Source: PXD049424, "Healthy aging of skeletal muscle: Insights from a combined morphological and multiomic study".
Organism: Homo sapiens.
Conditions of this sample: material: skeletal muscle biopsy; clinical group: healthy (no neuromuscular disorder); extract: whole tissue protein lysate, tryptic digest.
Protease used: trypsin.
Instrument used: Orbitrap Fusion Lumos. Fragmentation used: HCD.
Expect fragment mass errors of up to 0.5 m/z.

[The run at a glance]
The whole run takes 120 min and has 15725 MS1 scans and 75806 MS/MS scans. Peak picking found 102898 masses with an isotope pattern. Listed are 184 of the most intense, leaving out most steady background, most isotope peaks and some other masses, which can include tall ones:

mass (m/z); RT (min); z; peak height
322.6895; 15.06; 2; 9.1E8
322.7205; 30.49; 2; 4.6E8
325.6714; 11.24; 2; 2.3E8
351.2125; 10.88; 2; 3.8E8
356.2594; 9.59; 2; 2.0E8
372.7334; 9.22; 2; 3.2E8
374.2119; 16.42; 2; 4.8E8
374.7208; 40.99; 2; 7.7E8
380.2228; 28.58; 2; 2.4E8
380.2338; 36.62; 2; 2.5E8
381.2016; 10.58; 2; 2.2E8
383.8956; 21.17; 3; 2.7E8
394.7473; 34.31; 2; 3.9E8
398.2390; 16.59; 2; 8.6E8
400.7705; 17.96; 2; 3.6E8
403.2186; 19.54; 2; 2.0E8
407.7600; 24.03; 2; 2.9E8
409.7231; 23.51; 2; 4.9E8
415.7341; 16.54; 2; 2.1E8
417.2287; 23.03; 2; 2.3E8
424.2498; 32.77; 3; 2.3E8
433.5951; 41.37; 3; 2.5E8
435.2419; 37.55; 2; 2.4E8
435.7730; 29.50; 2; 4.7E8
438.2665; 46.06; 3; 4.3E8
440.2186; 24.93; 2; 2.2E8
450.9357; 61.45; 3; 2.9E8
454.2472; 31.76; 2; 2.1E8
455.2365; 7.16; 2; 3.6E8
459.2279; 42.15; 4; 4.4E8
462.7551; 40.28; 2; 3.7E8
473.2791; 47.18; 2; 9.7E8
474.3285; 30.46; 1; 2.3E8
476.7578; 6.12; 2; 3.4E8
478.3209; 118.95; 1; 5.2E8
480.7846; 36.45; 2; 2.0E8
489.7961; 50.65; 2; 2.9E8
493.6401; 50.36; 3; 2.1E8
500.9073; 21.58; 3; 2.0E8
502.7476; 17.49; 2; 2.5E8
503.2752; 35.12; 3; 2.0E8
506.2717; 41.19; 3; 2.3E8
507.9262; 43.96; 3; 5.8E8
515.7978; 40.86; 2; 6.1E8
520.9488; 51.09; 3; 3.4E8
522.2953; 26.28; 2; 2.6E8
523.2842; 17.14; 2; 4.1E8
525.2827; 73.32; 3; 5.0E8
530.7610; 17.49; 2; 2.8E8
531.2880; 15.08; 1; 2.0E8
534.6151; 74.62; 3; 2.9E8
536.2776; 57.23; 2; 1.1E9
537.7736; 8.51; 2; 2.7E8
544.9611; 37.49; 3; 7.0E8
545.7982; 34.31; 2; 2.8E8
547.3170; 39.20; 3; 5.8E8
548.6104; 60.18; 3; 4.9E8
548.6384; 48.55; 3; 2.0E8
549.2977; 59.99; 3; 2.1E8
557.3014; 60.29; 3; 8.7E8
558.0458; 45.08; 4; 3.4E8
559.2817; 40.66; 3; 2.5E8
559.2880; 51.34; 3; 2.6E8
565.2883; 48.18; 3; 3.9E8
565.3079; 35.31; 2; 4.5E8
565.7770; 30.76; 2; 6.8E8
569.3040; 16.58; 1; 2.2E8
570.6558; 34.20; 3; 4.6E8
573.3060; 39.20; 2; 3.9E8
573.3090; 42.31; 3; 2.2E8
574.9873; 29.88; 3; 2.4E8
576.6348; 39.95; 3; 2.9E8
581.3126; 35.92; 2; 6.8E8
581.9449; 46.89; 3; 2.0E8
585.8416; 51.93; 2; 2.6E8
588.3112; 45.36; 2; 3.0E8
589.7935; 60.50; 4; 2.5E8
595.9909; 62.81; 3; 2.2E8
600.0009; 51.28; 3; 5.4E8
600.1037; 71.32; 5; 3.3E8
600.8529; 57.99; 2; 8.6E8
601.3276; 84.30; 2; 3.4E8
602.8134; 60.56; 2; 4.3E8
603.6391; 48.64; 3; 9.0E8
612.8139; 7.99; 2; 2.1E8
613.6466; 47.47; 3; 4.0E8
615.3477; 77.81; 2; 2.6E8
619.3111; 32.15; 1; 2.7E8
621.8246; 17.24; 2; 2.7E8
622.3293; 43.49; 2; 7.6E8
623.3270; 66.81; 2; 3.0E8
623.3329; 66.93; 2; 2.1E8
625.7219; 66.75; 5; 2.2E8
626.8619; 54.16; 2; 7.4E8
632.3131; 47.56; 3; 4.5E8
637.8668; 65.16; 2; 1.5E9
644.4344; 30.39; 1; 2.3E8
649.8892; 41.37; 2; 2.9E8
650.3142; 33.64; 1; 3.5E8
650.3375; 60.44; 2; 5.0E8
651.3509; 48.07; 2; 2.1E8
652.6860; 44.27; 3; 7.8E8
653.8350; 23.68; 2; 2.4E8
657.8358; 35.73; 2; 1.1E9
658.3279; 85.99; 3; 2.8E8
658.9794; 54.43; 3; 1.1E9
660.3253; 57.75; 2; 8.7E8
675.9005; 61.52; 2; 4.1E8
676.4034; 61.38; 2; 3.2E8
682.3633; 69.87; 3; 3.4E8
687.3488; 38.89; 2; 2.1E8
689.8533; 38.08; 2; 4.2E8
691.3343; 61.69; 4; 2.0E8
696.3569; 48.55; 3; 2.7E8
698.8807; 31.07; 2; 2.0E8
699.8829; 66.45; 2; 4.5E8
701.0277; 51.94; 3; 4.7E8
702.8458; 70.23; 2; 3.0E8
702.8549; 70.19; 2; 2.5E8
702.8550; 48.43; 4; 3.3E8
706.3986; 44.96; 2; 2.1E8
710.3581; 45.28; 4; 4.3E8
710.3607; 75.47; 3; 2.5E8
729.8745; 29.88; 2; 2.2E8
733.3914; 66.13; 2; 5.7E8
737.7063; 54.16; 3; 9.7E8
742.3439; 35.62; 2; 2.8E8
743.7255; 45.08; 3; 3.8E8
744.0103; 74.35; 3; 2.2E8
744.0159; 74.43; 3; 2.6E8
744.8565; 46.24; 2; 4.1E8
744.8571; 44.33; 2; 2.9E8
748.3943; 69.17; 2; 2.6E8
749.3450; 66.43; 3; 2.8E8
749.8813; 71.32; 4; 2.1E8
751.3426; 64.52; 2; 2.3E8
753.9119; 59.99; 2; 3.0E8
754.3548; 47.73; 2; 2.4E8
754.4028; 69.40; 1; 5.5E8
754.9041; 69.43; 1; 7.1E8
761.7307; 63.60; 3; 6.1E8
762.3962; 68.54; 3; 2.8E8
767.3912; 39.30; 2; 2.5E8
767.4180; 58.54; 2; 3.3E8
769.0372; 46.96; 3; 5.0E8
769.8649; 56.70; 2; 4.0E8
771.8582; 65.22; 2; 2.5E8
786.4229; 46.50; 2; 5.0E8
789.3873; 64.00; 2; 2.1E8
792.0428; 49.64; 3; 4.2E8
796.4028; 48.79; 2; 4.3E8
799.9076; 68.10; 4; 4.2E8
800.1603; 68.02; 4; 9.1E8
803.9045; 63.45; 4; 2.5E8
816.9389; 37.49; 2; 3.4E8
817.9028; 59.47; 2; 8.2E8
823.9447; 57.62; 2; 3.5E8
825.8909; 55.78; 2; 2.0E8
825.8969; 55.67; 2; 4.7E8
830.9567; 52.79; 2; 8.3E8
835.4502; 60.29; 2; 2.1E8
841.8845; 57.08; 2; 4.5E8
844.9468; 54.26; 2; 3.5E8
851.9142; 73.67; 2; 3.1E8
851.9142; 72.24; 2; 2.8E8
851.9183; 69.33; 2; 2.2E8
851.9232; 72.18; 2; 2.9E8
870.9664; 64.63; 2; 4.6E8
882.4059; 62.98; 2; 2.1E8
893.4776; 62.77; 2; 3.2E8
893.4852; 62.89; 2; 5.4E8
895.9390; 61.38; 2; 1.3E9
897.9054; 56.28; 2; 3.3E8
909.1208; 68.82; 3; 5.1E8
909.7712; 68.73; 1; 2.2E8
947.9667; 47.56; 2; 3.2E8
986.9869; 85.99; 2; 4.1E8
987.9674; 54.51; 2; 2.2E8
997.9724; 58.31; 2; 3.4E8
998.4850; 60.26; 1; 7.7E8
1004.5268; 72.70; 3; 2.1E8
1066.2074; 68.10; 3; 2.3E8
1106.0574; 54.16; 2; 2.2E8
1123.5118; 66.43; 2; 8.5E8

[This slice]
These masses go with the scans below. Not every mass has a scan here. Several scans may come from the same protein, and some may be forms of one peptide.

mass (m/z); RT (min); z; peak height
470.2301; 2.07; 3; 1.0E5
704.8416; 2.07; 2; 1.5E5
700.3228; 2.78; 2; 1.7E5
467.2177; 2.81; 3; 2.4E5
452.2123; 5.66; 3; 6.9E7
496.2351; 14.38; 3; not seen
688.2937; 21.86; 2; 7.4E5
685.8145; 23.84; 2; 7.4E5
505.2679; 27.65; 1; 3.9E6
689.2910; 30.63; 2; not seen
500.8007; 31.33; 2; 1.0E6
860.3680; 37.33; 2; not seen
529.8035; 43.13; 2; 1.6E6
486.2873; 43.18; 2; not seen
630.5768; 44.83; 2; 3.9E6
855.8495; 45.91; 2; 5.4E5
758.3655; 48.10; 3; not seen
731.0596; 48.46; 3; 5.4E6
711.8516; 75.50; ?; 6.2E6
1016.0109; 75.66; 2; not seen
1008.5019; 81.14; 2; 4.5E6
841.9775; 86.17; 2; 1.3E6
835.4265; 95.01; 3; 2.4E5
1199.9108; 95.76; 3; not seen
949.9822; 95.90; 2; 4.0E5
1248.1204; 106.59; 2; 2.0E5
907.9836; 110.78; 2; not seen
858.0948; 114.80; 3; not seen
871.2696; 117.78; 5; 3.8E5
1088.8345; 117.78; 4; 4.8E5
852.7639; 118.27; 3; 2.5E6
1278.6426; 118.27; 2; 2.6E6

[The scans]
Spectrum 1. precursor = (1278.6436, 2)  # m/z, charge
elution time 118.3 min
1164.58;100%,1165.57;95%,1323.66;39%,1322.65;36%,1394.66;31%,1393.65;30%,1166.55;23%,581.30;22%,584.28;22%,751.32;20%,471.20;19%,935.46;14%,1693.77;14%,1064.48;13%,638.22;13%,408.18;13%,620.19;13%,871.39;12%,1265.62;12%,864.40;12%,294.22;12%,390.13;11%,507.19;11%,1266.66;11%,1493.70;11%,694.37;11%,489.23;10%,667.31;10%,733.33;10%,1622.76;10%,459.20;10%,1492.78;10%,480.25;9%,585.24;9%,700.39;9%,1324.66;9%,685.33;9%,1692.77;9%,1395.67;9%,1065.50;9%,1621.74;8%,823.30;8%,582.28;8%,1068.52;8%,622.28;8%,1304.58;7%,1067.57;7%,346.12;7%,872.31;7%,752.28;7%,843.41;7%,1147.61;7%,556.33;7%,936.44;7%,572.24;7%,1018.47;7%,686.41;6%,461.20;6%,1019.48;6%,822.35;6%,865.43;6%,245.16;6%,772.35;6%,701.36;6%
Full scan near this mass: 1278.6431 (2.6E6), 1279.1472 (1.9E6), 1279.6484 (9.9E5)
Best candidate: EYDVMLLAEVAGTPPFEITWFK (99%)
From: Titin (TTN, Q8WZ42)
Marked peaks:
* 294.22 = y2
* 390.13 = b3-H2O
* 408.18 = b3
* 480.25 = y3
* 489.23 = b4-H2O
* 507.19 = b4
* 581.30 = y4
* 582.28 = y4 isotope
* 620.19 = b5-H2O
* 638.22 = b5
* 694.37 = y5
* 733.33 = b6-H2O
* 751.32 = b6
* 752.28 = b6 isotope
* 823.30 = y6
* 864.40 = b7
* 865.43 = b7 isotope
* 935.46 = b8
* 936.44 = b8 isotope
* 1064.48 = b9
* 1065.50 = b9 isotope
* 1067.57 = y8
* 1147.61 = y9-NH3
* 1164.58 = y9
* 1265.62 = y10
* 1266.66 = y10 isotope
* 1304.58 = y11-H2O
* 1322.65 = y11
* 1393.65 = y12
* 1394.66 = y12 isotope
* 1492.78 = y13
* 1493.70 = y13 isotope
* 1621.74 = y14
* 1622.76 = y14 isotope
* 1692.77 = y15

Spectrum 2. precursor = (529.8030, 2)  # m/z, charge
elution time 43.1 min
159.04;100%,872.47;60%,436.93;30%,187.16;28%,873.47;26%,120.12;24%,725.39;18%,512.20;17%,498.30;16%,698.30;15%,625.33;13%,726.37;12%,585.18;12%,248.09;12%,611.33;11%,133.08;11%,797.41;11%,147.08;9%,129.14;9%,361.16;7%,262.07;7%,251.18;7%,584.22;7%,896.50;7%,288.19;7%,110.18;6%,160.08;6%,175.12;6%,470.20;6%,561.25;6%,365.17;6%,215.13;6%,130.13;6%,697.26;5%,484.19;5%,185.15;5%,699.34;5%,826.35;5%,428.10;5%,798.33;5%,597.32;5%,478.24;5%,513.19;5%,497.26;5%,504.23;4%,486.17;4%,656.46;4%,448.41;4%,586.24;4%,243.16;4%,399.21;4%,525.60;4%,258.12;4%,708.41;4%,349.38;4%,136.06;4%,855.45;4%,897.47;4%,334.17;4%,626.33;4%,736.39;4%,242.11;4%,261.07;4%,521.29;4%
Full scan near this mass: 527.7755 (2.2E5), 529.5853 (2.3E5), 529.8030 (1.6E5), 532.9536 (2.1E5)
Best candidate: SVFNLHITK (99%)
From: Titin (TTN, Q8WZ42)
Marked peaks:
* 110.18 = imm. H
* 120.12 = imm. F
* 129.14 = y1-H2O
* 147.08 = y1
* 159.04 = a2
* 187.16 = b2
* 248.09 = y2
* 334.17 = b3
* 361.16 = y3
* 436.93 = y7^2+
* 498.30 = y4
* 561.25 = b5
* 611.33 = y5
* 698.30 = b6
* 699.34 = b6 isotope
* 708.41 = y6-NH3
* 725.39 = y6
* 855.45 = y7-NH3
* 872.47 = y7
* 873.47 = y7 isotope

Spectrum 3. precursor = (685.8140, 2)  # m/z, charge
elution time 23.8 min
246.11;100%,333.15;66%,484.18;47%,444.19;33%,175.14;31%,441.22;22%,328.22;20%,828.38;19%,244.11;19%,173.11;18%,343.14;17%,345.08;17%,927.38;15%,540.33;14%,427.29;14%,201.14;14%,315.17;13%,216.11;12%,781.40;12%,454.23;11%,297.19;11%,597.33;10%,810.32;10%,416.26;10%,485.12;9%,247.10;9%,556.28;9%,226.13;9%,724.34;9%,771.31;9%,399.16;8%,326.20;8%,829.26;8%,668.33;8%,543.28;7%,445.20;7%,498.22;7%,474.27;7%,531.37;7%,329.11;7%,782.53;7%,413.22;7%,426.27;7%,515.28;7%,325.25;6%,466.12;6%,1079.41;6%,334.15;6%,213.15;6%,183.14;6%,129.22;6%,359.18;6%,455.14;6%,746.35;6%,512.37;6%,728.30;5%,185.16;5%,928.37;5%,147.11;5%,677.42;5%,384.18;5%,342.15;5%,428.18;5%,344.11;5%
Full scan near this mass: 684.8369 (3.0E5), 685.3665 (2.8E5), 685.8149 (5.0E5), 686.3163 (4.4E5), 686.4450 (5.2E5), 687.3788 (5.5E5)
Best candidate: VTNEVGSSIC(triox)SAR (90%)
From: Titin (TTN, Q8WZ42)
Marked peaks:
* 173.11 = a2
* 175.14 = y1
* 183.14 = b2-H2O
* 201.14 = b2
* 246.11 = y2
* 297.19 = b3-H2O
* 315.17 = b3
* 333.15 = y3
* 343.14 = y6^2+
* 416.26 = a4
* 426.27 = b4-H2O
* 427.29 = b4-NH3
* 428.18 = b4-NH3 isotope
* 444.19 = b4
* 445.20 = b4 isotope
* 466.12 = y4-H2O
* 484.18 = y4
* 485.12 = y4 isotope
* 515.28 = a5
* 543.28 = b5
* 597.33 = y5
* 746.35 = a8
* 771.31 = y7
* 810.32 = y8-H2O
* 828.38 = y8
* 829.26 = y8 isotope
* 927.38 = y9
* 928.37 = y9 isotope

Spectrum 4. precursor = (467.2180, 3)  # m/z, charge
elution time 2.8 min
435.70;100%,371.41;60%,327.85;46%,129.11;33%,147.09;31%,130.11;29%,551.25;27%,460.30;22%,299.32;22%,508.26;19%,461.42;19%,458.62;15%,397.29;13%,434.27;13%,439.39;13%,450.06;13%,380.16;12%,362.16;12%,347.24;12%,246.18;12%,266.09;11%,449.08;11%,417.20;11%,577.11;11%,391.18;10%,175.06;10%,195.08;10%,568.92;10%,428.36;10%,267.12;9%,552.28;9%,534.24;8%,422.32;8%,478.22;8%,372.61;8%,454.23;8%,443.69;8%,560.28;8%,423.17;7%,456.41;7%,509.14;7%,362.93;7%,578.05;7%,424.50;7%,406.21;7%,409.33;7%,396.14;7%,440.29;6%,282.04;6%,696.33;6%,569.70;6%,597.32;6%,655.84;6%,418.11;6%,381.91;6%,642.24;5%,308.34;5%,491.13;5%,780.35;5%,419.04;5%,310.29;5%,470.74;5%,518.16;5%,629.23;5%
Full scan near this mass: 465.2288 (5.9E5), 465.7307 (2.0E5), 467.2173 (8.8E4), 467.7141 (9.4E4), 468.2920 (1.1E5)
Best candidate: AGHNQC(triox)SGHLTVK (90%)
From: Titin (TTN, Q8WZ42)
Marked peaks:
* 129.11 = b2
* 147.09 = y1
* 246.18 = y2
* 266.09 = b3
* 299.32 = y5^2+
* 327.85 = y6^2+
* 347.24 = y3
* 362.16 = b4-H2O
* 371.41 = y7^2+
* 380.16 = b4
* 460.30 = y4
* 470.74 = b9^2+
* 508.26 = b5
* 509.14 = b5 isotope
* 568.92 = b11-H2O^2+
* 597.32 = y5

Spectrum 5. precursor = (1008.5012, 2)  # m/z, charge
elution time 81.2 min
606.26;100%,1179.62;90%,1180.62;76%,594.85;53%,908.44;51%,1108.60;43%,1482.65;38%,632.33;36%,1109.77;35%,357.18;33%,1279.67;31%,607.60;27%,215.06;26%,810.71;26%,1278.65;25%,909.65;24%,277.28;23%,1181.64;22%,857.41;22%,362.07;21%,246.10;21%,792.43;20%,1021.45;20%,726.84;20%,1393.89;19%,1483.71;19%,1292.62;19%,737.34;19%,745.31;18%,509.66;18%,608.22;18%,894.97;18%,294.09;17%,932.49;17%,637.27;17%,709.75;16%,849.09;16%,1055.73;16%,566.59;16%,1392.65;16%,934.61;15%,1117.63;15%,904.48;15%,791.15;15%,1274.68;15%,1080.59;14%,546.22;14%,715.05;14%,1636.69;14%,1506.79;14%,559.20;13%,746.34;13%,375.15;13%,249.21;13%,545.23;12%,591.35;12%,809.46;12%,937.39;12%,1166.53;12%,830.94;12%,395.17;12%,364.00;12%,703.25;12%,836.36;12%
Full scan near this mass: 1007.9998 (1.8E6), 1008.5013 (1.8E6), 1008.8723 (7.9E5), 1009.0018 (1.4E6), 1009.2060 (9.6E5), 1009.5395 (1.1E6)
Best candidate: MTFENNVASLYLSGIEVK as its M+1 isotope (55%)
From: Titin (TTN, Q8WZ42), if the peptide is right
Marked peaks:
* 215.06 = b2-H2O
* 246.10 = y2
* 357.18 = y3-H2O
* 362.07 = b3-H2O
* 375.15 = y3
* 545.23 = y5
* 606.26 = b5-NH3
* 632.33 = y6
* 737.34 = b6
* 745.31 = y7
* 836.36 = b7
* 908.44 = y8
* 1021.45 = y9
* 1108.60 = y10
* 1109.77 = y10 isotope
* 1179.62 = y11
* 1180.62 = y11 isotope
* 1278.65 = y12
* 1392.65 = y13
* 1506.79 = y14

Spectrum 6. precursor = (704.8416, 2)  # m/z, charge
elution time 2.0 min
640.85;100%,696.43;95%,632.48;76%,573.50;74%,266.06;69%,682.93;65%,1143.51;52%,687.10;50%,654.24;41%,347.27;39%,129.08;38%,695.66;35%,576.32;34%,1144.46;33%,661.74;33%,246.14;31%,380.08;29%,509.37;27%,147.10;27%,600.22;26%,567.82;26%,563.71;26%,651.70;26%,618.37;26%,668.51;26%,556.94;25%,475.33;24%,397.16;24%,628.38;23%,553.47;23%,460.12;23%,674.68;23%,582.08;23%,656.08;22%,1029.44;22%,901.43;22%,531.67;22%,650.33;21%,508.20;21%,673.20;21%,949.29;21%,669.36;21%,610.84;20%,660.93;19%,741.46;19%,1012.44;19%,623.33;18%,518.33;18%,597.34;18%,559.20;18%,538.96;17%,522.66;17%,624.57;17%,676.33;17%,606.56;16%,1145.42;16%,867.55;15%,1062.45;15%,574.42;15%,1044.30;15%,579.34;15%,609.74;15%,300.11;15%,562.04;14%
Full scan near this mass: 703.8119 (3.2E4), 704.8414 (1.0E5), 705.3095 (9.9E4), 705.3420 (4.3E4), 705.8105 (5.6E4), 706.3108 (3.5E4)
Relative to scan 4, the neutral mass is about 9.04 Da heavier. Shared peaks include scan 4's b3, b4, b5, y1, y2, y3 and y5. Shifted by that mass, divided by the ion's charge: that scan's b9^2+ to 475.33.
Best candidate: AGHNQC(cam)SGHLTVK (99%)
From: Titin (TTN, Q8WZ42)
Marked peaks:
* 129.08 = b2 or y1-H2O
* 147.10 = y1
* 246.14 = y2
* 266.06 = b3
* 347.27 = y3
* 380.08 = b4
* 475.33 = b9^2+
* 508.20 = b5
* 579.34 = y5-H2O
* 597.34 = y5
* 640.85 = y11^2+
* 654.24 = y6
* 695.66 = p-H2O^2+
* 741.46 = y7
* 901.43 = y8
* 949.29 = b9
* 1012.44 = y9-NH3
* 1029.44 = y9
* 1062.45 = b10
* 1143.51 = y10
* 1144.46 = y10 isotope

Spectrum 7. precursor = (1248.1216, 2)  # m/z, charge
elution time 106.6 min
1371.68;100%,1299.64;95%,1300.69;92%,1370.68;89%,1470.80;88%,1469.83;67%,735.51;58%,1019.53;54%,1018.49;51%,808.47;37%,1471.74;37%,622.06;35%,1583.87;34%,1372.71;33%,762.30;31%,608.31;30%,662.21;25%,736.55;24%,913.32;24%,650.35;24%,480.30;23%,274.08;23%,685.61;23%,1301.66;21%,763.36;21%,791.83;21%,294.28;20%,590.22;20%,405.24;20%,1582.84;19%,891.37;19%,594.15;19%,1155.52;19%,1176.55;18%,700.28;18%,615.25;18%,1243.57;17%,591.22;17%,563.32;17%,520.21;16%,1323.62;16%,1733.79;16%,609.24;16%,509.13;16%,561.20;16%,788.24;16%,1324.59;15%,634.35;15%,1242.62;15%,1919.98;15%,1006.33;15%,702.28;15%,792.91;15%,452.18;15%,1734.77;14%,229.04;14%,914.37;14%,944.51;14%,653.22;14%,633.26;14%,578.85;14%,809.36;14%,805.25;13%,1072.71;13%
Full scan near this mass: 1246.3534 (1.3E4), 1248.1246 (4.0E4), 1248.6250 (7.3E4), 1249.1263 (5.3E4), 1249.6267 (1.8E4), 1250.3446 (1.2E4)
Best candidate: GSFIDLEC(triox)IVAGSHPISIQWFK (90%)
From: Titin (TTN, Q8WZ42)
Marked peaks:
* 274.08 = b3-H2O
* 294.28 = y2
* 405.24 = b4
* 480.30 = y3
* 520.21 = b5
* 590.22 = y4-H2O
* 608.31 = y4
* 609.24 = y4 isotope
* 615.25 = b6-H2O
* 633.26 = b6
* 650.35 = y11^2+
* 735.51 = y13^2+
* 762.30 = b7
* 791.83 = y14^2+
* 808.47 = y6
* 809.36 = y6 isotope
* 913.32 = b8
* 914.37 = b8 isotope
* 944.51 = b18^2+
* 1018.49 = y8
* 1155.52 = y9
* 1176.55 = y20^2+
* 1242.62 = y10
* 1299.64 = y11
* 1300.69 = y11 isotope
* 1370.68 = y12
* 1469.83 = y13
* 1582.84 = y14
* 1733.79 = y15
* 1734.77 = y15 isotope

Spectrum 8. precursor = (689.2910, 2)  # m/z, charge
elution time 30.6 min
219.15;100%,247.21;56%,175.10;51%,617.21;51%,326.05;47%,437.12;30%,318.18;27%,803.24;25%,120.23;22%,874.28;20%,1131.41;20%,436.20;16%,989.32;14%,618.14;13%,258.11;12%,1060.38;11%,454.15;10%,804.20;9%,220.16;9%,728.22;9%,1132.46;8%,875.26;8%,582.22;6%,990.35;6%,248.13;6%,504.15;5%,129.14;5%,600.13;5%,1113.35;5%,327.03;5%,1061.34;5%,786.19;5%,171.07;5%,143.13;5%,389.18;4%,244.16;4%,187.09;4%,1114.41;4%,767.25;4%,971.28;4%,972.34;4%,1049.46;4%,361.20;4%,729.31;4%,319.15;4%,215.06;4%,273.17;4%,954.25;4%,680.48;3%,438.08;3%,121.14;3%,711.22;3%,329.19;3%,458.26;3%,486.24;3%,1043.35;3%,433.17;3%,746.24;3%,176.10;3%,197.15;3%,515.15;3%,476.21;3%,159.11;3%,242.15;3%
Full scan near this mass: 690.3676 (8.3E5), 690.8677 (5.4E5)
Best candidate: FVAADAGEYQC(triox)R (90%)
From: Titin (TTN, Q8WZ42)
Marked peaks:
* 175.10 = y1
* 219.15 = a2
* 247.21 = b2
* 318.18 = b3
* 326.05 = y2
* 361.20 = a4
* 389.18 = b4
* 436.20 = y3-H2O
* 437.12 = y3-NH3
* 438.08 = y3-NH3 isotope
* 454.15 = y3
* 476.21 = a5
* 486.24 = b5-H2O
* 504.15 = b5
* 600.13 = y4-NH3
* 617.21 = y4
* 618.14 = y4 isotope
* 728.22 = y5-H2O
* 746.24 = y5
* 786.19 = y6-NH3
* 803.24 = y6
* 804.20 = y6 isotope
* 874.28 = y7
* 875.26 = y7 isotope
* 971.28 = y8-H2O
* 989.32 = y8
* 990.35 = y8 isotope
* 1043.35 = y9-NH3
* 1060.38 = y9
* 1061.34 = y9 isotope
* 1113.35 = y10-H2O
* 1131.41 = y10
* 1132.46 = y10 isotope

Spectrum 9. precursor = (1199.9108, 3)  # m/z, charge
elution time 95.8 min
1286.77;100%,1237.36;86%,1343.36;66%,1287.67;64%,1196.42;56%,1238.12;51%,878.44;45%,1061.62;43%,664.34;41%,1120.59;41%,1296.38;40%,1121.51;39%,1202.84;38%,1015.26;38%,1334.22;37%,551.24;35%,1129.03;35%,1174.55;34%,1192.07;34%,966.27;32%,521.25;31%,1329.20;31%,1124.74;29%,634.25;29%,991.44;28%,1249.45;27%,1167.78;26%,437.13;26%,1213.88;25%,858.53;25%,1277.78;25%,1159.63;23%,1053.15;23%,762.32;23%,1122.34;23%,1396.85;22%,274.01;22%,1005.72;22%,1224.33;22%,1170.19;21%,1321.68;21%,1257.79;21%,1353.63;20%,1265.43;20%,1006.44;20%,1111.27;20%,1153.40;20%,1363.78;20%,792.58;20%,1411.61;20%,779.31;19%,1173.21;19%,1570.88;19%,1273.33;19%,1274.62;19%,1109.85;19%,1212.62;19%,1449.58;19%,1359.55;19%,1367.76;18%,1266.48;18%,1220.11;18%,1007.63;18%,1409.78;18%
Best candidate: GSFIDLEC(triox)IVAGSHPISIQWFKDDQEISASEK (30%)
From: Titin (TTN, Q8WZ42), if the peptide is right
Marked peaks:
* 274.01 = b3-H2O
* 521.25 = y5
* 634.25 = y6
* 762.32 = b7
* 1006.44 = y9
* 1173.21 = y20^2+
* 1196.42 = b11
* 1237.36 = y22^2+
* 1249.45 = y11
* 1277.78 = y23-H2O^2+
* 1286.77 = y23^2+
* 1296.38 = b23^2+
* 1343.36 = y24^2+
* 1396.85 = y12
* 1449.58 = a14

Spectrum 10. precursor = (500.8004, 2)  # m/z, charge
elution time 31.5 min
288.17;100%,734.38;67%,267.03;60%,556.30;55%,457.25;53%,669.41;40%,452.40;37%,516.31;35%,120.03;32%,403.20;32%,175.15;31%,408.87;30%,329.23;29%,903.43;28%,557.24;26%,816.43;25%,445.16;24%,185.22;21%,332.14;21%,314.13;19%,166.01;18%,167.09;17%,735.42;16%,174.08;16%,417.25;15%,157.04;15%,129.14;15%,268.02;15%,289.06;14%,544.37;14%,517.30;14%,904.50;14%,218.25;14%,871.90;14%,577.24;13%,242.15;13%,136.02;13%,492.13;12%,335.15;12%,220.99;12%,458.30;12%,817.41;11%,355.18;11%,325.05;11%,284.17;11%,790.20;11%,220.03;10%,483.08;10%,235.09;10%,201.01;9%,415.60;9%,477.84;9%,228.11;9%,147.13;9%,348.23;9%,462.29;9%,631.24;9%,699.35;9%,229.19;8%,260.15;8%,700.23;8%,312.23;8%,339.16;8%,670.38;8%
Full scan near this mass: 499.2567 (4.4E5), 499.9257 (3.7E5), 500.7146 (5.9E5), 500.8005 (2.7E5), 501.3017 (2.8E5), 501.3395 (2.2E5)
Best candidate: PSFLVKPGR (99%)
From: Titin (TTN, Q8WZ42)
Marked peaks:
* 120.03 = imm. F
* 157.04 = a2 or y1-H2O
* 175.15 = y1
* 185.22 = b2
* 314.13 = b3-H2O
* 329.23 = y3
* 332.14 = b3
* 335.15 = y6^2+
* 408.87 = y7^2+
* 445.16 = b4
* 452.40 = y8^2+
* 457.25 = y4
* 458.30 = y4 isotope
* 544.37 = b5
* 556.30 = y5
* 557.24 = y5 isotope
* 669.41 = y6
* 670.38 = y6 isotope
* 816.43 = y7
* 817.41 = y7 isotope
* 903.43 = y8
* 904.50 = y8 isotope

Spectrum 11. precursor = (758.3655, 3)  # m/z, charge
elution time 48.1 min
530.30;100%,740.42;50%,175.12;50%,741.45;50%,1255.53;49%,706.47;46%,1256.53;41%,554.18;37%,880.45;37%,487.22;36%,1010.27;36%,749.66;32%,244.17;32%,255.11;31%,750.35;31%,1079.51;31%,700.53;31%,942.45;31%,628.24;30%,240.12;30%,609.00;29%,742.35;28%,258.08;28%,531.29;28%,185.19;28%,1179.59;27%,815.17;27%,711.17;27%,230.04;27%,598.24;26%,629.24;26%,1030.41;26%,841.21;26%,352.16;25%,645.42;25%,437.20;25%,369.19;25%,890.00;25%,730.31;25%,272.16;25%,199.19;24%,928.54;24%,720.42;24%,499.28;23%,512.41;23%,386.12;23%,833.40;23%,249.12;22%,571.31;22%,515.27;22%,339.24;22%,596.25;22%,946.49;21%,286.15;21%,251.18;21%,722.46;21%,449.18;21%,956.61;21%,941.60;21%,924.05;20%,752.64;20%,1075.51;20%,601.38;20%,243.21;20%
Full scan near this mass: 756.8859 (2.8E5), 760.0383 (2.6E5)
Best candidate: (fo)-EPPYFVEKPQSQDVNPNTR (90%)
From: Titin (TTN, Q8WZ42)
Marked peaks:
* 175.12 = y1
* 244.17 = y4^2+
* 255.11 = b2
* 258.08 = y2-H2O or b4^2+
* 352.16 = b3
* 487.22 = y4
* 515.27 = b4
* 601.38 = y5
* 628.24 = y11^2+
* 700.53 = y6
* 706.47 = y18^3+
* 730.31 = b12^2+
* 752.64 = p-H2O^3+
* 942.45 = b16^2+
* 1010.27 = y17^2+
* 1030.41 = y9
* 1255.53 = y11
* 1256.53 = y11 isotope

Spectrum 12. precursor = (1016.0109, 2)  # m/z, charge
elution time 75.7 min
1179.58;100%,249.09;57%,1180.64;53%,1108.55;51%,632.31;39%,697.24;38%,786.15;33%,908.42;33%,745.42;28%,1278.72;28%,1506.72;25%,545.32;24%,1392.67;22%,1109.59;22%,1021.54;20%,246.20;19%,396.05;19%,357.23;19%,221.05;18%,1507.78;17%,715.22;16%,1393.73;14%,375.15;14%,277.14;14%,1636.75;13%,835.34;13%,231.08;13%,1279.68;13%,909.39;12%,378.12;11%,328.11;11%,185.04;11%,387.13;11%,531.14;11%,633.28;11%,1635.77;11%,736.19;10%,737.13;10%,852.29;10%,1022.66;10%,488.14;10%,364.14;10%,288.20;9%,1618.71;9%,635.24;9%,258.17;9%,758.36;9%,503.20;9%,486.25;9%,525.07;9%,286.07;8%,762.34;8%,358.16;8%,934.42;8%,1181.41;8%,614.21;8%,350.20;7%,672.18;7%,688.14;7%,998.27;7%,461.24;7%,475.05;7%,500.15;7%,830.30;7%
Best candidate: M(ox)TFENNVASLYLSGIEVK (99%)
From: Titin (TTN, Q8WZ42)
Marked peaks:
* 221.05 = a2
* 231.08 = b2-H2O
* 246.20 = y2
* 249.09 = b2
* 357.23 = y3-H2O
* 375.15 = y3
* 378.12 = b3-H2O
* 396.05 = b3
* 488.14 = y4
* 525.07 = b4
* 545.32 = y5
* 614.21 = y6-H2O
* 632.31 = y6
* 633.28 = y6 isotope
* 697.24 = y13^2+
* 736.19 = b6-NH3
* 745.42 = y7
* 835.34 = b7-NH3
* 852.29 = b7
* 908.42 = y8
* 909.39 = y8 isotope
* 1021.54 = y9
* 1022.66 = y9 isotope
* 1108.55 = y10
* 1109.59 = y10 isotope
* 1179.58 = y11
* 1180.64 = y11 isotope
* 1278.72 = y12
* 1279.68 = y12 isotope
* 1392.67 = y13
* 1393.73 = y13 isotope
* 1506.72 = y14
* 1507.78 = y14 isotope
* 1618.71 = y15-NH3
* 1635.77 = y15
* 1636.75 = y15 isotope

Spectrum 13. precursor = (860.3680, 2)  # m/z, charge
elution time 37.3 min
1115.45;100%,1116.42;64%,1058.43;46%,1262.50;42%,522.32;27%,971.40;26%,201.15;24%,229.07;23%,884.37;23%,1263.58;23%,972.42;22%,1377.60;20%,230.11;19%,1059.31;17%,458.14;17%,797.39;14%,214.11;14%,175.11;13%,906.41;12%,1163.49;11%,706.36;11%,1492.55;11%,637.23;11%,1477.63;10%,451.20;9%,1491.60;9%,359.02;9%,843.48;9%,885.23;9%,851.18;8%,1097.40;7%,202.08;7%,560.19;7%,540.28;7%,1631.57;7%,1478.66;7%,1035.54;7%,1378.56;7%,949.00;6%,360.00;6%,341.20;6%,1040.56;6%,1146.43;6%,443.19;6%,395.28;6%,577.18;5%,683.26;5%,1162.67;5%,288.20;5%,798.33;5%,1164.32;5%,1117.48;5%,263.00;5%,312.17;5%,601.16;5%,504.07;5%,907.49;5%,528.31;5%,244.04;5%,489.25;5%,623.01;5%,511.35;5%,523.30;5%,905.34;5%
Best candidate: VENDFGSSSC(cam)DAYLR (99%)
From: Titin (TTN, Q8WZ42)
Marked peaks:
* 175.11 = y1
* 201.15 = a2
* 229.07 = b2
* 288.20 = y2
* 443.19 = y7^2+
* 451.20 = y3
* 458.14 = b4
* 522.32 = y4
* 523.30 = y4 isotope
* 577.18 = a5
* 637.23 = y5
* 797.39 = y6
* 798.33 = y6 isotope
* 851.18 = p-H2O^2+
* 884.37 = y7
* 885.23 = y7 isotope
* 905.34 = b9-H2O
* 906.41 = b9-NH3
* 907.49 = b9-NH3 isotope
* 971.40 = y8
* 1040.56 = y9-H2O
* 1058.43 = y9
* 1059.31 = y9 isotope
* 1097.40 = y10-H2O
* 1115.45 = y10
* 1116.42 = y10 isotope
* 1262.50 = y11
* 1263.58 = y11 isotope
* 1377.60 = y12
* 1378.56 = y12 isotope
* 1491.60 = y13
* 1492.55 = y13 isotope

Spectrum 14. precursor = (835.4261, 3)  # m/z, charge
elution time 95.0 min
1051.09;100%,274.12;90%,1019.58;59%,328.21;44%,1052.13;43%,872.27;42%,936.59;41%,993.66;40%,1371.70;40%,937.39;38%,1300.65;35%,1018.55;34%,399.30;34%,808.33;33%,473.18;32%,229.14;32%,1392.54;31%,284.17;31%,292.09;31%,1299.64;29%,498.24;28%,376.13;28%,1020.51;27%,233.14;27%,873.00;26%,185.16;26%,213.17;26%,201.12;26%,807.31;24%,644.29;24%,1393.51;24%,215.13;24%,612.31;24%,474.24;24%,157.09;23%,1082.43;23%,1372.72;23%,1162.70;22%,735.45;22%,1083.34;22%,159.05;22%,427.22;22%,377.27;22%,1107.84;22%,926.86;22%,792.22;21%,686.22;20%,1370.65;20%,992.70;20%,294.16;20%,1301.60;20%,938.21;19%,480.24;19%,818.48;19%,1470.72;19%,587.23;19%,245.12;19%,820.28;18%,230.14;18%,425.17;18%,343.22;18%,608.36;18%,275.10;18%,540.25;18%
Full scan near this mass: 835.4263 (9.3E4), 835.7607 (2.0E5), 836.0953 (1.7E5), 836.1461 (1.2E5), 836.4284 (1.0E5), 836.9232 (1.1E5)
Compared with scan 7, the neutral mass is about 9.03 Da heavier. The peaks in common include scan 7's y2, y3, y4, y6, y8, y11, y12 and y13^2+.
Best candidate: GSFIDLEC(cam)IVAGSHPISIQWFK (99%)
From: Titin (TTN, Q8WZ42)
Marked peaks:
* 159.05 = imm. W
* 274.12 = b3-H2O
* 292.09 = b3
* 294.16 = y2
* 480.24 = y3
* 608.36 = y4
* 686.22 = y12^2+
* 735.45 = y13^2+
* 792.22 = y14^2+ or b15^2+
* 808.33 = y6
* 872.27 = y15^2+
* 936.59 = y16^2+
* 1018.55 = y8
* 1299.64 = y11
* 1370.65 = y12

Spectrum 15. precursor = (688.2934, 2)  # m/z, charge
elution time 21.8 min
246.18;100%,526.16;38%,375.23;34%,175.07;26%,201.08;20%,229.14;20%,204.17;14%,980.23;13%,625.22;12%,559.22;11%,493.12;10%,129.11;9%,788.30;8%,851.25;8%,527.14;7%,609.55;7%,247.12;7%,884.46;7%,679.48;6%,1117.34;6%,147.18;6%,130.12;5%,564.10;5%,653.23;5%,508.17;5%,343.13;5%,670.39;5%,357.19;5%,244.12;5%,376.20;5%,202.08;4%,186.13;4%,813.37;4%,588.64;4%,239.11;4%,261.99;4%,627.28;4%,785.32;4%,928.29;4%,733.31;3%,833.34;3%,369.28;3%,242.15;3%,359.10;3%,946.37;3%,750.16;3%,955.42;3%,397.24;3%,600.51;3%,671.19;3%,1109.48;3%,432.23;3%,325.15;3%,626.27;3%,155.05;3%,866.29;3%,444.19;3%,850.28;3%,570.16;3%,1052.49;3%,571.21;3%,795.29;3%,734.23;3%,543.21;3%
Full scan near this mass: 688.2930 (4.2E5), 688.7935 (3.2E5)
Best candidate: VENSGTYVC(triox)EAR (90%)
From: Titin (TTN, Q8WZ42)
Marked peaks:
* 175.07 = y1
* 201.08 = a2
* 229.14 = b2
* 246.18 = y2
* 325.15 = b3-H2O
* 343.13 = b3
* 357.19 = y3-H2O
* 375.23 = y3
* 376.20 = y3 isotope
* 526.16 = y4
* 527.14 = y4 isotope
* 570.16 = b6-H2O
* 625.22 = y5
* 626.27 = y5 isotope
* 733.31 = b7-H2O
* 788.30 = y6
* 833.34 = b8-NH3
* 850.28 = b8
* 928.29 = y8-H2O
* 946.37 = y8

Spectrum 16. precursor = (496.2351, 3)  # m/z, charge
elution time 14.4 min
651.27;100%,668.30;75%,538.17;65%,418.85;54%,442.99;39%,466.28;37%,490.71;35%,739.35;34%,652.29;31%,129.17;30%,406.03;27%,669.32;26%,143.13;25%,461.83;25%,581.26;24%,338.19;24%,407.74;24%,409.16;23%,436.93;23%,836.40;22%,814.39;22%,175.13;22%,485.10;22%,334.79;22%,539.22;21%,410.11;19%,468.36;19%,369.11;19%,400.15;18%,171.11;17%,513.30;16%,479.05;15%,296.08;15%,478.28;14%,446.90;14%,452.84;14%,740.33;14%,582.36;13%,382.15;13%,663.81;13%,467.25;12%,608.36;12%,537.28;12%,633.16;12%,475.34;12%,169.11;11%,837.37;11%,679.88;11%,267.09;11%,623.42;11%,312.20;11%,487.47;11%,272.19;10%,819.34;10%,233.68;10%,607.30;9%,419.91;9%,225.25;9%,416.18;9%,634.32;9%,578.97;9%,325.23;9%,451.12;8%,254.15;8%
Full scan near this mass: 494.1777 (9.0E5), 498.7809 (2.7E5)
Best candidate: (fo)-NEHELPASDKYR (85%)
From: Titin (TTN, Q8WZ42)
Marked peaks:
* 143.13 = b1
* 175.13 = y1
* 334.79 = y5^2+
* 338.19 = y2
* 409.16 = b3
* 418.85 = y7^2+
* 466.28 = y3
* 467.25 = y3 isotope
* 475.34 = y8^2+
* 538.17 = b4
* 539.22 = b4 isotope
* 581.26 = y4
* 608.36 = y10^2+
* 651.27 = b5
* 652.29 = b5 isotope
* 668.30 = y5
* 669.32 = y5 isotope
* 739.35 = y6
* 740.33 = y6 isotope
* 819.34 = b7
* 836.40 = y7
* 837.37 = y7 isotope

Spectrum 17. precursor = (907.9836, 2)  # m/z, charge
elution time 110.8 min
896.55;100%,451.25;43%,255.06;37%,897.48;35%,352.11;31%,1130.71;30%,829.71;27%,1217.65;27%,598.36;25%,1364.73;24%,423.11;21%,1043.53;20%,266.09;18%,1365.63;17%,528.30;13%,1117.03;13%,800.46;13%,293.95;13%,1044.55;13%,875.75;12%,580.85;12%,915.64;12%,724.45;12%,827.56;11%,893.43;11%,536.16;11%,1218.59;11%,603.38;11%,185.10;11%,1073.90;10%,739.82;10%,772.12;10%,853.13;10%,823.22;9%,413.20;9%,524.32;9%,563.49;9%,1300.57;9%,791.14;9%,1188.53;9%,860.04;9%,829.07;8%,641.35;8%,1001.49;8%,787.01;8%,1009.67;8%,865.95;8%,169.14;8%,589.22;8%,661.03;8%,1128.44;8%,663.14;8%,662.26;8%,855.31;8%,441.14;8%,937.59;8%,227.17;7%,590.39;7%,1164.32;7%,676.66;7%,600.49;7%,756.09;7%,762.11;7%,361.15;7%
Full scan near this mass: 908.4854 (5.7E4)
Best candidate: (fo)-EPPVFSSFPPIVETLK (90%)
From: Titin (TTN, Q8WZ42)
Marked peaks:
* 227.17 = a2
* 255.06 = b2
* 352.11 = b3
* 361.15 = y3
* 423.11 = a4
* 451.25 = b4
* 589.22 = y5
* 598.36 = b5
* 600.49 = y11-H2O^2+
* 829.71 = y15^2+
* 896.55 = y8
* 897.48 = y8 isotope
* 1043.53 = y9
* 1044.55 = y9 isotope
* 1130.71 = y10
* 1217.65 = y11
* 1218.59 = y11 isotope
* 1364.73 = y12
* 1365.63 = y12 isotope

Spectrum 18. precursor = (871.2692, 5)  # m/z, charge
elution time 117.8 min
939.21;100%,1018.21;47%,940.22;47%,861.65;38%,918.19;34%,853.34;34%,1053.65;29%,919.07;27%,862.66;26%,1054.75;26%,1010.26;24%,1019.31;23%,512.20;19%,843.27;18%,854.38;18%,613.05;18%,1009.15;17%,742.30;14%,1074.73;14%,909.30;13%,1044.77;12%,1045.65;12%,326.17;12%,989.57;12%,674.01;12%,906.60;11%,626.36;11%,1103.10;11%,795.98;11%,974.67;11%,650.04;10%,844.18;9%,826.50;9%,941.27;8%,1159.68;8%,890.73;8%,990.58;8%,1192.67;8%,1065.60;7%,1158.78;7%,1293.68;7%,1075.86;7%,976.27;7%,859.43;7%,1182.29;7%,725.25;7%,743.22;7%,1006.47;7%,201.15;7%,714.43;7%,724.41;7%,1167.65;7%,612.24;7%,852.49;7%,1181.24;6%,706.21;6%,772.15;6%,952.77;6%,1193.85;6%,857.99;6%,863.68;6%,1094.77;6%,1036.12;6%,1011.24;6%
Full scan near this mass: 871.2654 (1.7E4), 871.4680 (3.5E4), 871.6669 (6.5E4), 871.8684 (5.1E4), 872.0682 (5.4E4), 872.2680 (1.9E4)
Best candidate: EFKPIEVLKEYDVMLLAEVAGTPPFEITWFKDNTILR (90%)
From: Titin (TTN, Q8WZ42)
Marked peaks:
* 201.15 = y3^2+
* 714.43 = y6-NH3
* 795.98 = b13^2+
* 826.50 = b7-NH3 or b22^3+
* 843.27 = b7
* 844.18 = b7 isotope
* 859.43 = y7
* 861.65 = b14^2+
* 918.19 = b15^2+
* 939.21 = y15^2+
* 974.67 = b16^2+
* 989.57 = y8-NH3 or y16^2+
* 1006.47 = y8
* 1010.26 = b17^2+
* 1018.21 = y17^2+
* 1044.77 = y18-H2O^2+
* 1053.65 = y18^2+
* 1065.60 = b18-H2O^2+
* 1074.73 = b18^2+
* 1103.10 = y19^2+
* 1158.78 = y20-H2O^2+
* 1159.68 = b20^2+
* 1167.65 = y20^2+
* 1192.67 = y9
* 1193.85 = y9 isotope
* 1293.68 = y10

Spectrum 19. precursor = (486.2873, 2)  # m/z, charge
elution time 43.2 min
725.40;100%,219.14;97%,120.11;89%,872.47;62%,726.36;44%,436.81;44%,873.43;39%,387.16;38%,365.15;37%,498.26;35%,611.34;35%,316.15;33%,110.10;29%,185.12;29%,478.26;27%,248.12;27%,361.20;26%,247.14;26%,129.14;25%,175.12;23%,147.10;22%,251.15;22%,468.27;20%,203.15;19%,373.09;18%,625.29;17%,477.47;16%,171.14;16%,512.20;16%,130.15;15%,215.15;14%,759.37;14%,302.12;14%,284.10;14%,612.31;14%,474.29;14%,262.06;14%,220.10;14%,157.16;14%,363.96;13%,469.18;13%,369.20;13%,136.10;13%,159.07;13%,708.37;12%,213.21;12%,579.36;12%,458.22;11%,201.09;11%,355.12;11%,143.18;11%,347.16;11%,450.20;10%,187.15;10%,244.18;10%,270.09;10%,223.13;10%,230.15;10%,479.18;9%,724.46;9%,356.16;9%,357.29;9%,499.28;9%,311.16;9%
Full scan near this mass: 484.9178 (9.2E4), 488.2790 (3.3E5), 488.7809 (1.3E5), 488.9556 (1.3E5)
Against scan 2, this peptide measures about 87.03 Da lighter. The peaks in common include scan 2's y1, y2, y4, y5, y6, y7 and y7^2+. Shifted by that mass: that scan's b3 to 247.14 (b2 here), b5 to 474.29 (b4 here).
Best candidate: VFNLHITK (99%)
From: Titin (TTN, Q8WZ42)
Marked peaks:
* 110.10 = imm. H
* 120.11 = imm. F
* 147.10 = y1
* 219.14 = a2
* 230.15 = y2-H2O
* 247.14 = b2
* 248.12 = y2
* 361.20 = b3 or y3
* 436.81 = y7^2+
* 474.29 = b4
* 477.47 = p-H2O^2+
* 498.26 = y4
* 499.28 = y4 isotope
* 611.34 = y5
* 612.31 = y5 isotope
* 708.37 = y6-NH3
* 724.46 = b6
* 725.40 = y6
* 726.36 = y6 isotope
* 872.47 = y7
* 873.43 = y7 isotope

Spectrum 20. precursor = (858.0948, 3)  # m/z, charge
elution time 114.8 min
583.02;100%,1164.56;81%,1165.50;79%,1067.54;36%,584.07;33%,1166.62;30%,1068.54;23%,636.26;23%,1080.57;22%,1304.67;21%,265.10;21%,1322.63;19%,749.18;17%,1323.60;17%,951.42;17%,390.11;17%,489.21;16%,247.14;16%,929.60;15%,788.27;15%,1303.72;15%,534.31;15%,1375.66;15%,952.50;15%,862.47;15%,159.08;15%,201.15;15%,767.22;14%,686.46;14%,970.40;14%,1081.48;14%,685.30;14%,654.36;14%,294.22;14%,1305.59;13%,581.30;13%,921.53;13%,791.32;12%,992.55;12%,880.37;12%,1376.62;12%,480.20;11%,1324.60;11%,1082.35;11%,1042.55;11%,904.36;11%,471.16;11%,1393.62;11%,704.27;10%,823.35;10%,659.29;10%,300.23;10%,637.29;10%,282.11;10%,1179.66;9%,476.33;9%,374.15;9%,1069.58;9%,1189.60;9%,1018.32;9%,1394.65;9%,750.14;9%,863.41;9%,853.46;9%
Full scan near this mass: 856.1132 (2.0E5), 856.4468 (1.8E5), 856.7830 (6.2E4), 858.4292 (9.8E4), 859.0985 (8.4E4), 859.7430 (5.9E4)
Against scan 1, the neutral mass is about 15.99 Da heavier. The peaks in common include that scan's y2, y3, y4, y6, y8, y9, y11 and y12. Moved by the same mass: that scan's b6 to 767.22, b7 to 880.37, b8 to 951.42, b9 to 1080.57.
Best candidate: EYDVM(ox)LLAEVAGTPPFEITWFK (99%)
From: Titin (TTN, Q8WZ42)
Marked peaks:
* 159.08 = imm. W
* 265.10 = a2
* 294.22 = y2
* 390.11 = b3-H2O
* 480.20 = y3
* 489.21 = b4-H2O
* 534.31 = y8^2+
* 581.30 = y4
* 583.02 = y9^2+
* 636.26 = b5-H2O
* 637.29 = b5-H2O isotope
* 654.36 = b12^2+ or b5
* 767.22 = b6
* 823.35 = y6
* 862.47 = b7-H2O
* 863.41 = b7-H2O isotope
* 880.37 = b7
* 951.42 = b8
* 970.40 = y7
* 1067.54 = y8
* 1068.54 = y8 isotope
* 1080.57 = b9
* 1081.48 = b9 isotope
* 1164.56 = y9
* 1179.66 = b10
* 1304.67 = y11-H2O
* 1305.59 = y11-H2O isotope
* 1322.63 = y11
* 1323.60 = y11 isotope
* 1375.66 = y12-H2O
* 1376.62 = y12-H2O isotope
* 1393.62 = y12
* 1394.65 = y12 isotope

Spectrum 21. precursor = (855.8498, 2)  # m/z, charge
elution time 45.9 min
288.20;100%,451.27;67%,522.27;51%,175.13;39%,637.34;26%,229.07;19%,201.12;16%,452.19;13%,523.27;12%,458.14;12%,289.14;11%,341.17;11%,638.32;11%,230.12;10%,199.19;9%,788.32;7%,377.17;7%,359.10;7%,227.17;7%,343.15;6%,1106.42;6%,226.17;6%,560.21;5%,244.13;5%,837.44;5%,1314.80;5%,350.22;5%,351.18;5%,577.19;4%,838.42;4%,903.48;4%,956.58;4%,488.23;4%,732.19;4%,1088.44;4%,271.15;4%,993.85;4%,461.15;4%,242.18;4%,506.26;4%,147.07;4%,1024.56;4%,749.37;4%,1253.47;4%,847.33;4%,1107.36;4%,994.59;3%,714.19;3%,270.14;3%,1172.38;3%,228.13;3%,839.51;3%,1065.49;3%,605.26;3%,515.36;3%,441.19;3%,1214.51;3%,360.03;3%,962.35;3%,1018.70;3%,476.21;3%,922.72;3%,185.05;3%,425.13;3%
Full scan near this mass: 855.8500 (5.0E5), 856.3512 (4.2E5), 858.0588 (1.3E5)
Against scan 13, this peptide measures about 9.04 Da lighter. Recurring here: that scan's b2, b4, y1, y2, y3, y4 and y5. Shifted by that mass: that scan's y6 to 788.32, y8 to 962.35, y10 to 1106.42, y11 to 1253.47.
Best candidate: VENDFGSSSC(triox)DAYLR (90%)
From: Titin (TTN, Q8WZ42)
Marked peaks:
* 175.13 = y1
* 201.12 = a2
* 229.07 = b2
* 270.14 = y2-H2O
* 271.15 = y2-NH3
* 288.20 = y2
* 343.15 = b3
* 441.19 = b4-NH3
* 451.27 = y3
* 452.19 = y3 isotope
* 458.14 = b4
* 522.27 = y4
* 523.27 = y4 isotope
* 577.19 = a5
* 605.26 = b5
* 637.34 = y5
* 638.32 = y5 isotope
* 732.19 = b7-NH3
* 749.37 = b7
* 788.32 = y6
* 962.35 = y8
* 1088.44 = y10-H2O
* 1106.42 = y10
* 1107.36 = y10 isotope
* 1172.38 = b11-NH3
* 1253.47 = y11

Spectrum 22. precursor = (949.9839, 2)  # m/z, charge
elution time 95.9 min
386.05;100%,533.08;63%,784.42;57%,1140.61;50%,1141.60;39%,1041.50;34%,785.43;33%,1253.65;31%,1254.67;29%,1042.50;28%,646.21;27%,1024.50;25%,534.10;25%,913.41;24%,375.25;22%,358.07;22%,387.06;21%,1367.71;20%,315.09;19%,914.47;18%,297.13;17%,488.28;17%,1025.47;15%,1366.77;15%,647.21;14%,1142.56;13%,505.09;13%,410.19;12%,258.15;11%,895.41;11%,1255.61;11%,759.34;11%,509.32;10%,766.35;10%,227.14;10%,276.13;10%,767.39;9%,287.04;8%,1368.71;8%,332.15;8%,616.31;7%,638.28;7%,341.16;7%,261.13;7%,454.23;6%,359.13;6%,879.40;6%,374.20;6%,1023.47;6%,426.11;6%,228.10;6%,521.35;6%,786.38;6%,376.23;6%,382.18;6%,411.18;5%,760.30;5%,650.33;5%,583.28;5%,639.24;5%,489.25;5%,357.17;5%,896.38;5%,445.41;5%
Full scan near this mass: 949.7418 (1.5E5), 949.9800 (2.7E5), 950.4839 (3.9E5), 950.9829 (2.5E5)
Best candidate: C(triox)YAFLLVQEPAQIVEK (85%)
From: Titin (TTN, Q8WZ42)
Marked peaks:
* 258.15 = y2-H2O
* 276.13 = y2
* 287.04 = a2
* 297.13 = b2-H2O
* 315.09 = b2
* 357.17 = y3-H2O
* 358.07 = a3
* 375.25 = y3
* 376.23 = y3 isotope
* 386.05 = b3
* 387.06 = b3 isotope
* 488.28 = y4
* 489.25 = y4 isotope
* 505.09 = a4
* 521.35 = y9^2+
* 533.08 = b4
* 534.10 = b4 isotope
* 616.31 = y5
* 646.21 = b5
* 647.21 = b5 isotope
* 759.34 = b6
* 760.30 = b6 isotope
* 766.35 = y7-H2O
* 784.42 = y7
* 785.43 = y7 isotope
* 895.41 = y8-H2O
* 913.41 = y8
* 1023.47 = y9-H2O
* 1024.50 = y9-NH3
* 1025.47 = y9-NH3 isotope
* 1041.50 = y9
* 1042.50 = y9 isotope
* 1140.61 = y10
* 1141.60 = y10 isotope
* 1253.65 = y11
* 1254.67 = y11 isotope
* 1366.77 = y12

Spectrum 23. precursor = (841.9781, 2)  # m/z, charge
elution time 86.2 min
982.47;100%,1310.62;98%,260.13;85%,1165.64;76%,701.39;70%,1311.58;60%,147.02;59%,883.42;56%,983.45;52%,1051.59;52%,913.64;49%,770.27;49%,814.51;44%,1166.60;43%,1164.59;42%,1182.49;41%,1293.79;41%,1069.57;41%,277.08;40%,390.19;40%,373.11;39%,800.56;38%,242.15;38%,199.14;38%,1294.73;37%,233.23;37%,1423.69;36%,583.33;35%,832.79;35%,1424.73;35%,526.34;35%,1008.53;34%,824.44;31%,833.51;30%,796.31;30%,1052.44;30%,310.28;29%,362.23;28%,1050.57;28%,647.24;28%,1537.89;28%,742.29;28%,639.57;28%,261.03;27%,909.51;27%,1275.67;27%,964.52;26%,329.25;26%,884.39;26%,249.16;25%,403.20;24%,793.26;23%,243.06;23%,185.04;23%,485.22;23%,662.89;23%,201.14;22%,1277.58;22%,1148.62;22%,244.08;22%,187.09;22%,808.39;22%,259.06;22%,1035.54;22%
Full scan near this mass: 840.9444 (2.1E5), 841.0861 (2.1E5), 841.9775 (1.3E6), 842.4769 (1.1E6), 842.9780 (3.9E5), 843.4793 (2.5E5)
Best candidate: (fo)-TFIQDHLVSLQILK (90%)
From: Titin (TTN, Q8WZ42)
Marked peaks:
* 147.02 = y1
* 242.15 = y2-H2O
* 249.16 = a2
* 259.06 = b2-H2O
* 260.13 = y2
* 277.08 = b2
* 362.23 = a3
* 373.11 = y3
* 390.19 = b3
* 526.34 = y9^2+ or b9-H2O^2+
* 583.33 = y10^2+
* 701.39 = y6
* 742.29 = a6
* 770.27 = b6
* 800.56 = y7
* 832.79 = p-H2O^2+
* 883.42 = b7
* 884.39 = b7 isotope
* 913.64 = y8
* 964.52 = b8-H2O
* 982.47 = b8
* 983.45 = b8 isotope
* 1050.57 = y9
* 1069.57 = b9
* 1148.62 = y10-NH3
* 1164.59 = b10-H2O
* 1165.64 = y10
* 1166.60 = y10 isotope
* 1182.49 = b10
* 1275.67 = y11-H2O
* 1293.79 = y11
* 1294.73 = y11 isotope
* 1310.62 = b11
* 1311.58 = b11 isotope
* 1423.69 = b12
* 1424.73 = b12 isotope

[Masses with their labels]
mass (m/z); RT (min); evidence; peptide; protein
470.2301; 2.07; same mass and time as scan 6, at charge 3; AGHNQC(cam)SGHLTVK; TTN
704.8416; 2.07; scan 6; AGHNQC(cam)SGHLTVK; TTN
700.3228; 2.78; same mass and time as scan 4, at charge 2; AGHNQC(triox)SGHLTVK; TTN
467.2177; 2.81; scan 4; AGHNQC(triox)SGHLTVK; TTN
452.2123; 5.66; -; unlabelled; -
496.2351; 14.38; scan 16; (fo)-NEHELPASDKYR; TTN
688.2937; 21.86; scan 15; VENSGTYVC(triox)EAR; TTN
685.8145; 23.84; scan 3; VTNEVGSSIC(triox)SAR; TTN
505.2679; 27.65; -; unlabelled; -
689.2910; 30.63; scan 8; FVAADAGEYQC(triox)R; TTN
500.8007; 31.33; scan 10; PSFLVKPGR; TTN
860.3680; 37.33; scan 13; VENDFGSSSC(cam)DAYLR; TTN
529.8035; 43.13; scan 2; SVFNLHITK; TTN
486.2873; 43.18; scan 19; VFNLHITK; TTN
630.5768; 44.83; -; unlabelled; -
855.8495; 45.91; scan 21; VENDFGSSSC(triox)DAYLR; TTN
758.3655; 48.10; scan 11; (fo)-EPPYFVEKPQSQDVNPNTR; TTN
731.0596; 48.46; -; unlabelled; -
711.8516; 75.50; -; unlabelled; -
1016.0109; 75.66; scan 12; M(ox)TFENNVASLYLSGIEVK; TTN
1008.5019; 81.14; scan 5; MTFENNVASLYLSGIEVK as its M+1 isotope (uncertain); TTN, if the peptide is right
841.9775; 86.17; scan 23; (fo)-TFIQDHLVSLQILK; TTN
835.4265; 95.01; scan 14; GSFIDLEC(cam)IVAGSHPISIQWFK; TTN
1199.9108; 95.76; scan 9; GSFIDLEC(triox)IVAGSHPISIQWFKDDQEISASEK (only a guess); TTN, if the peptide is right
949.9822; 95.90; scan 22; C(triox)YAFLLVQEPAQIVEK; TTN
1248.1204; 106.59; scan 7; GSFIDLEC(triox)IVAGSHPISIQWFK; TTN
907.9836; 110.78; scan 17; (fo)-EPPVFSSFPPIVETLK; TTN
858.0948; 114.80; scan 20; EYDVM(ox)LLAEVAGTPPFEITWFK; TTN
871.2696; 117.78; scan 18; EFKPIEVLKEYDVMLLAEVAGTPPFEITWFKDNTILR; TTN
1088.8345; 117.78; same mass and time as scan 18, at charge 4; EFKPIEVLKEYDVMLLAEVAGTPPFEITWFKDNTILR; TTN
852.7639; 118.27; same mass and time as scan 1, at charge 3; EYDVMLLAEVAGTPPFEITWFK; TTN
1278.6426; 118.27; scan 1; EYDVMLLAEVAGTPPFEITWFK; TTN

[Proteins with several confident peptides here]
- Scans 1, 2, 3, 4, 6, 7, 8, 10, 11, 12, 13, 14, 15, 16, 17, 18, 19, 20, 21, 22 and 23: 17 peptides of Titin (TTN, Q8WZ42). These scans cover residues 5325-5361, 5368-5406, 5461-5478, 5616-5637, 5680-5711, 5853-5864, 5935-5943, 6058-6073, 6142-6156, 6257-6265, 6387-6398 and 6442-6457 of its 34350 residues. Scans 5 and 9 may belong here too.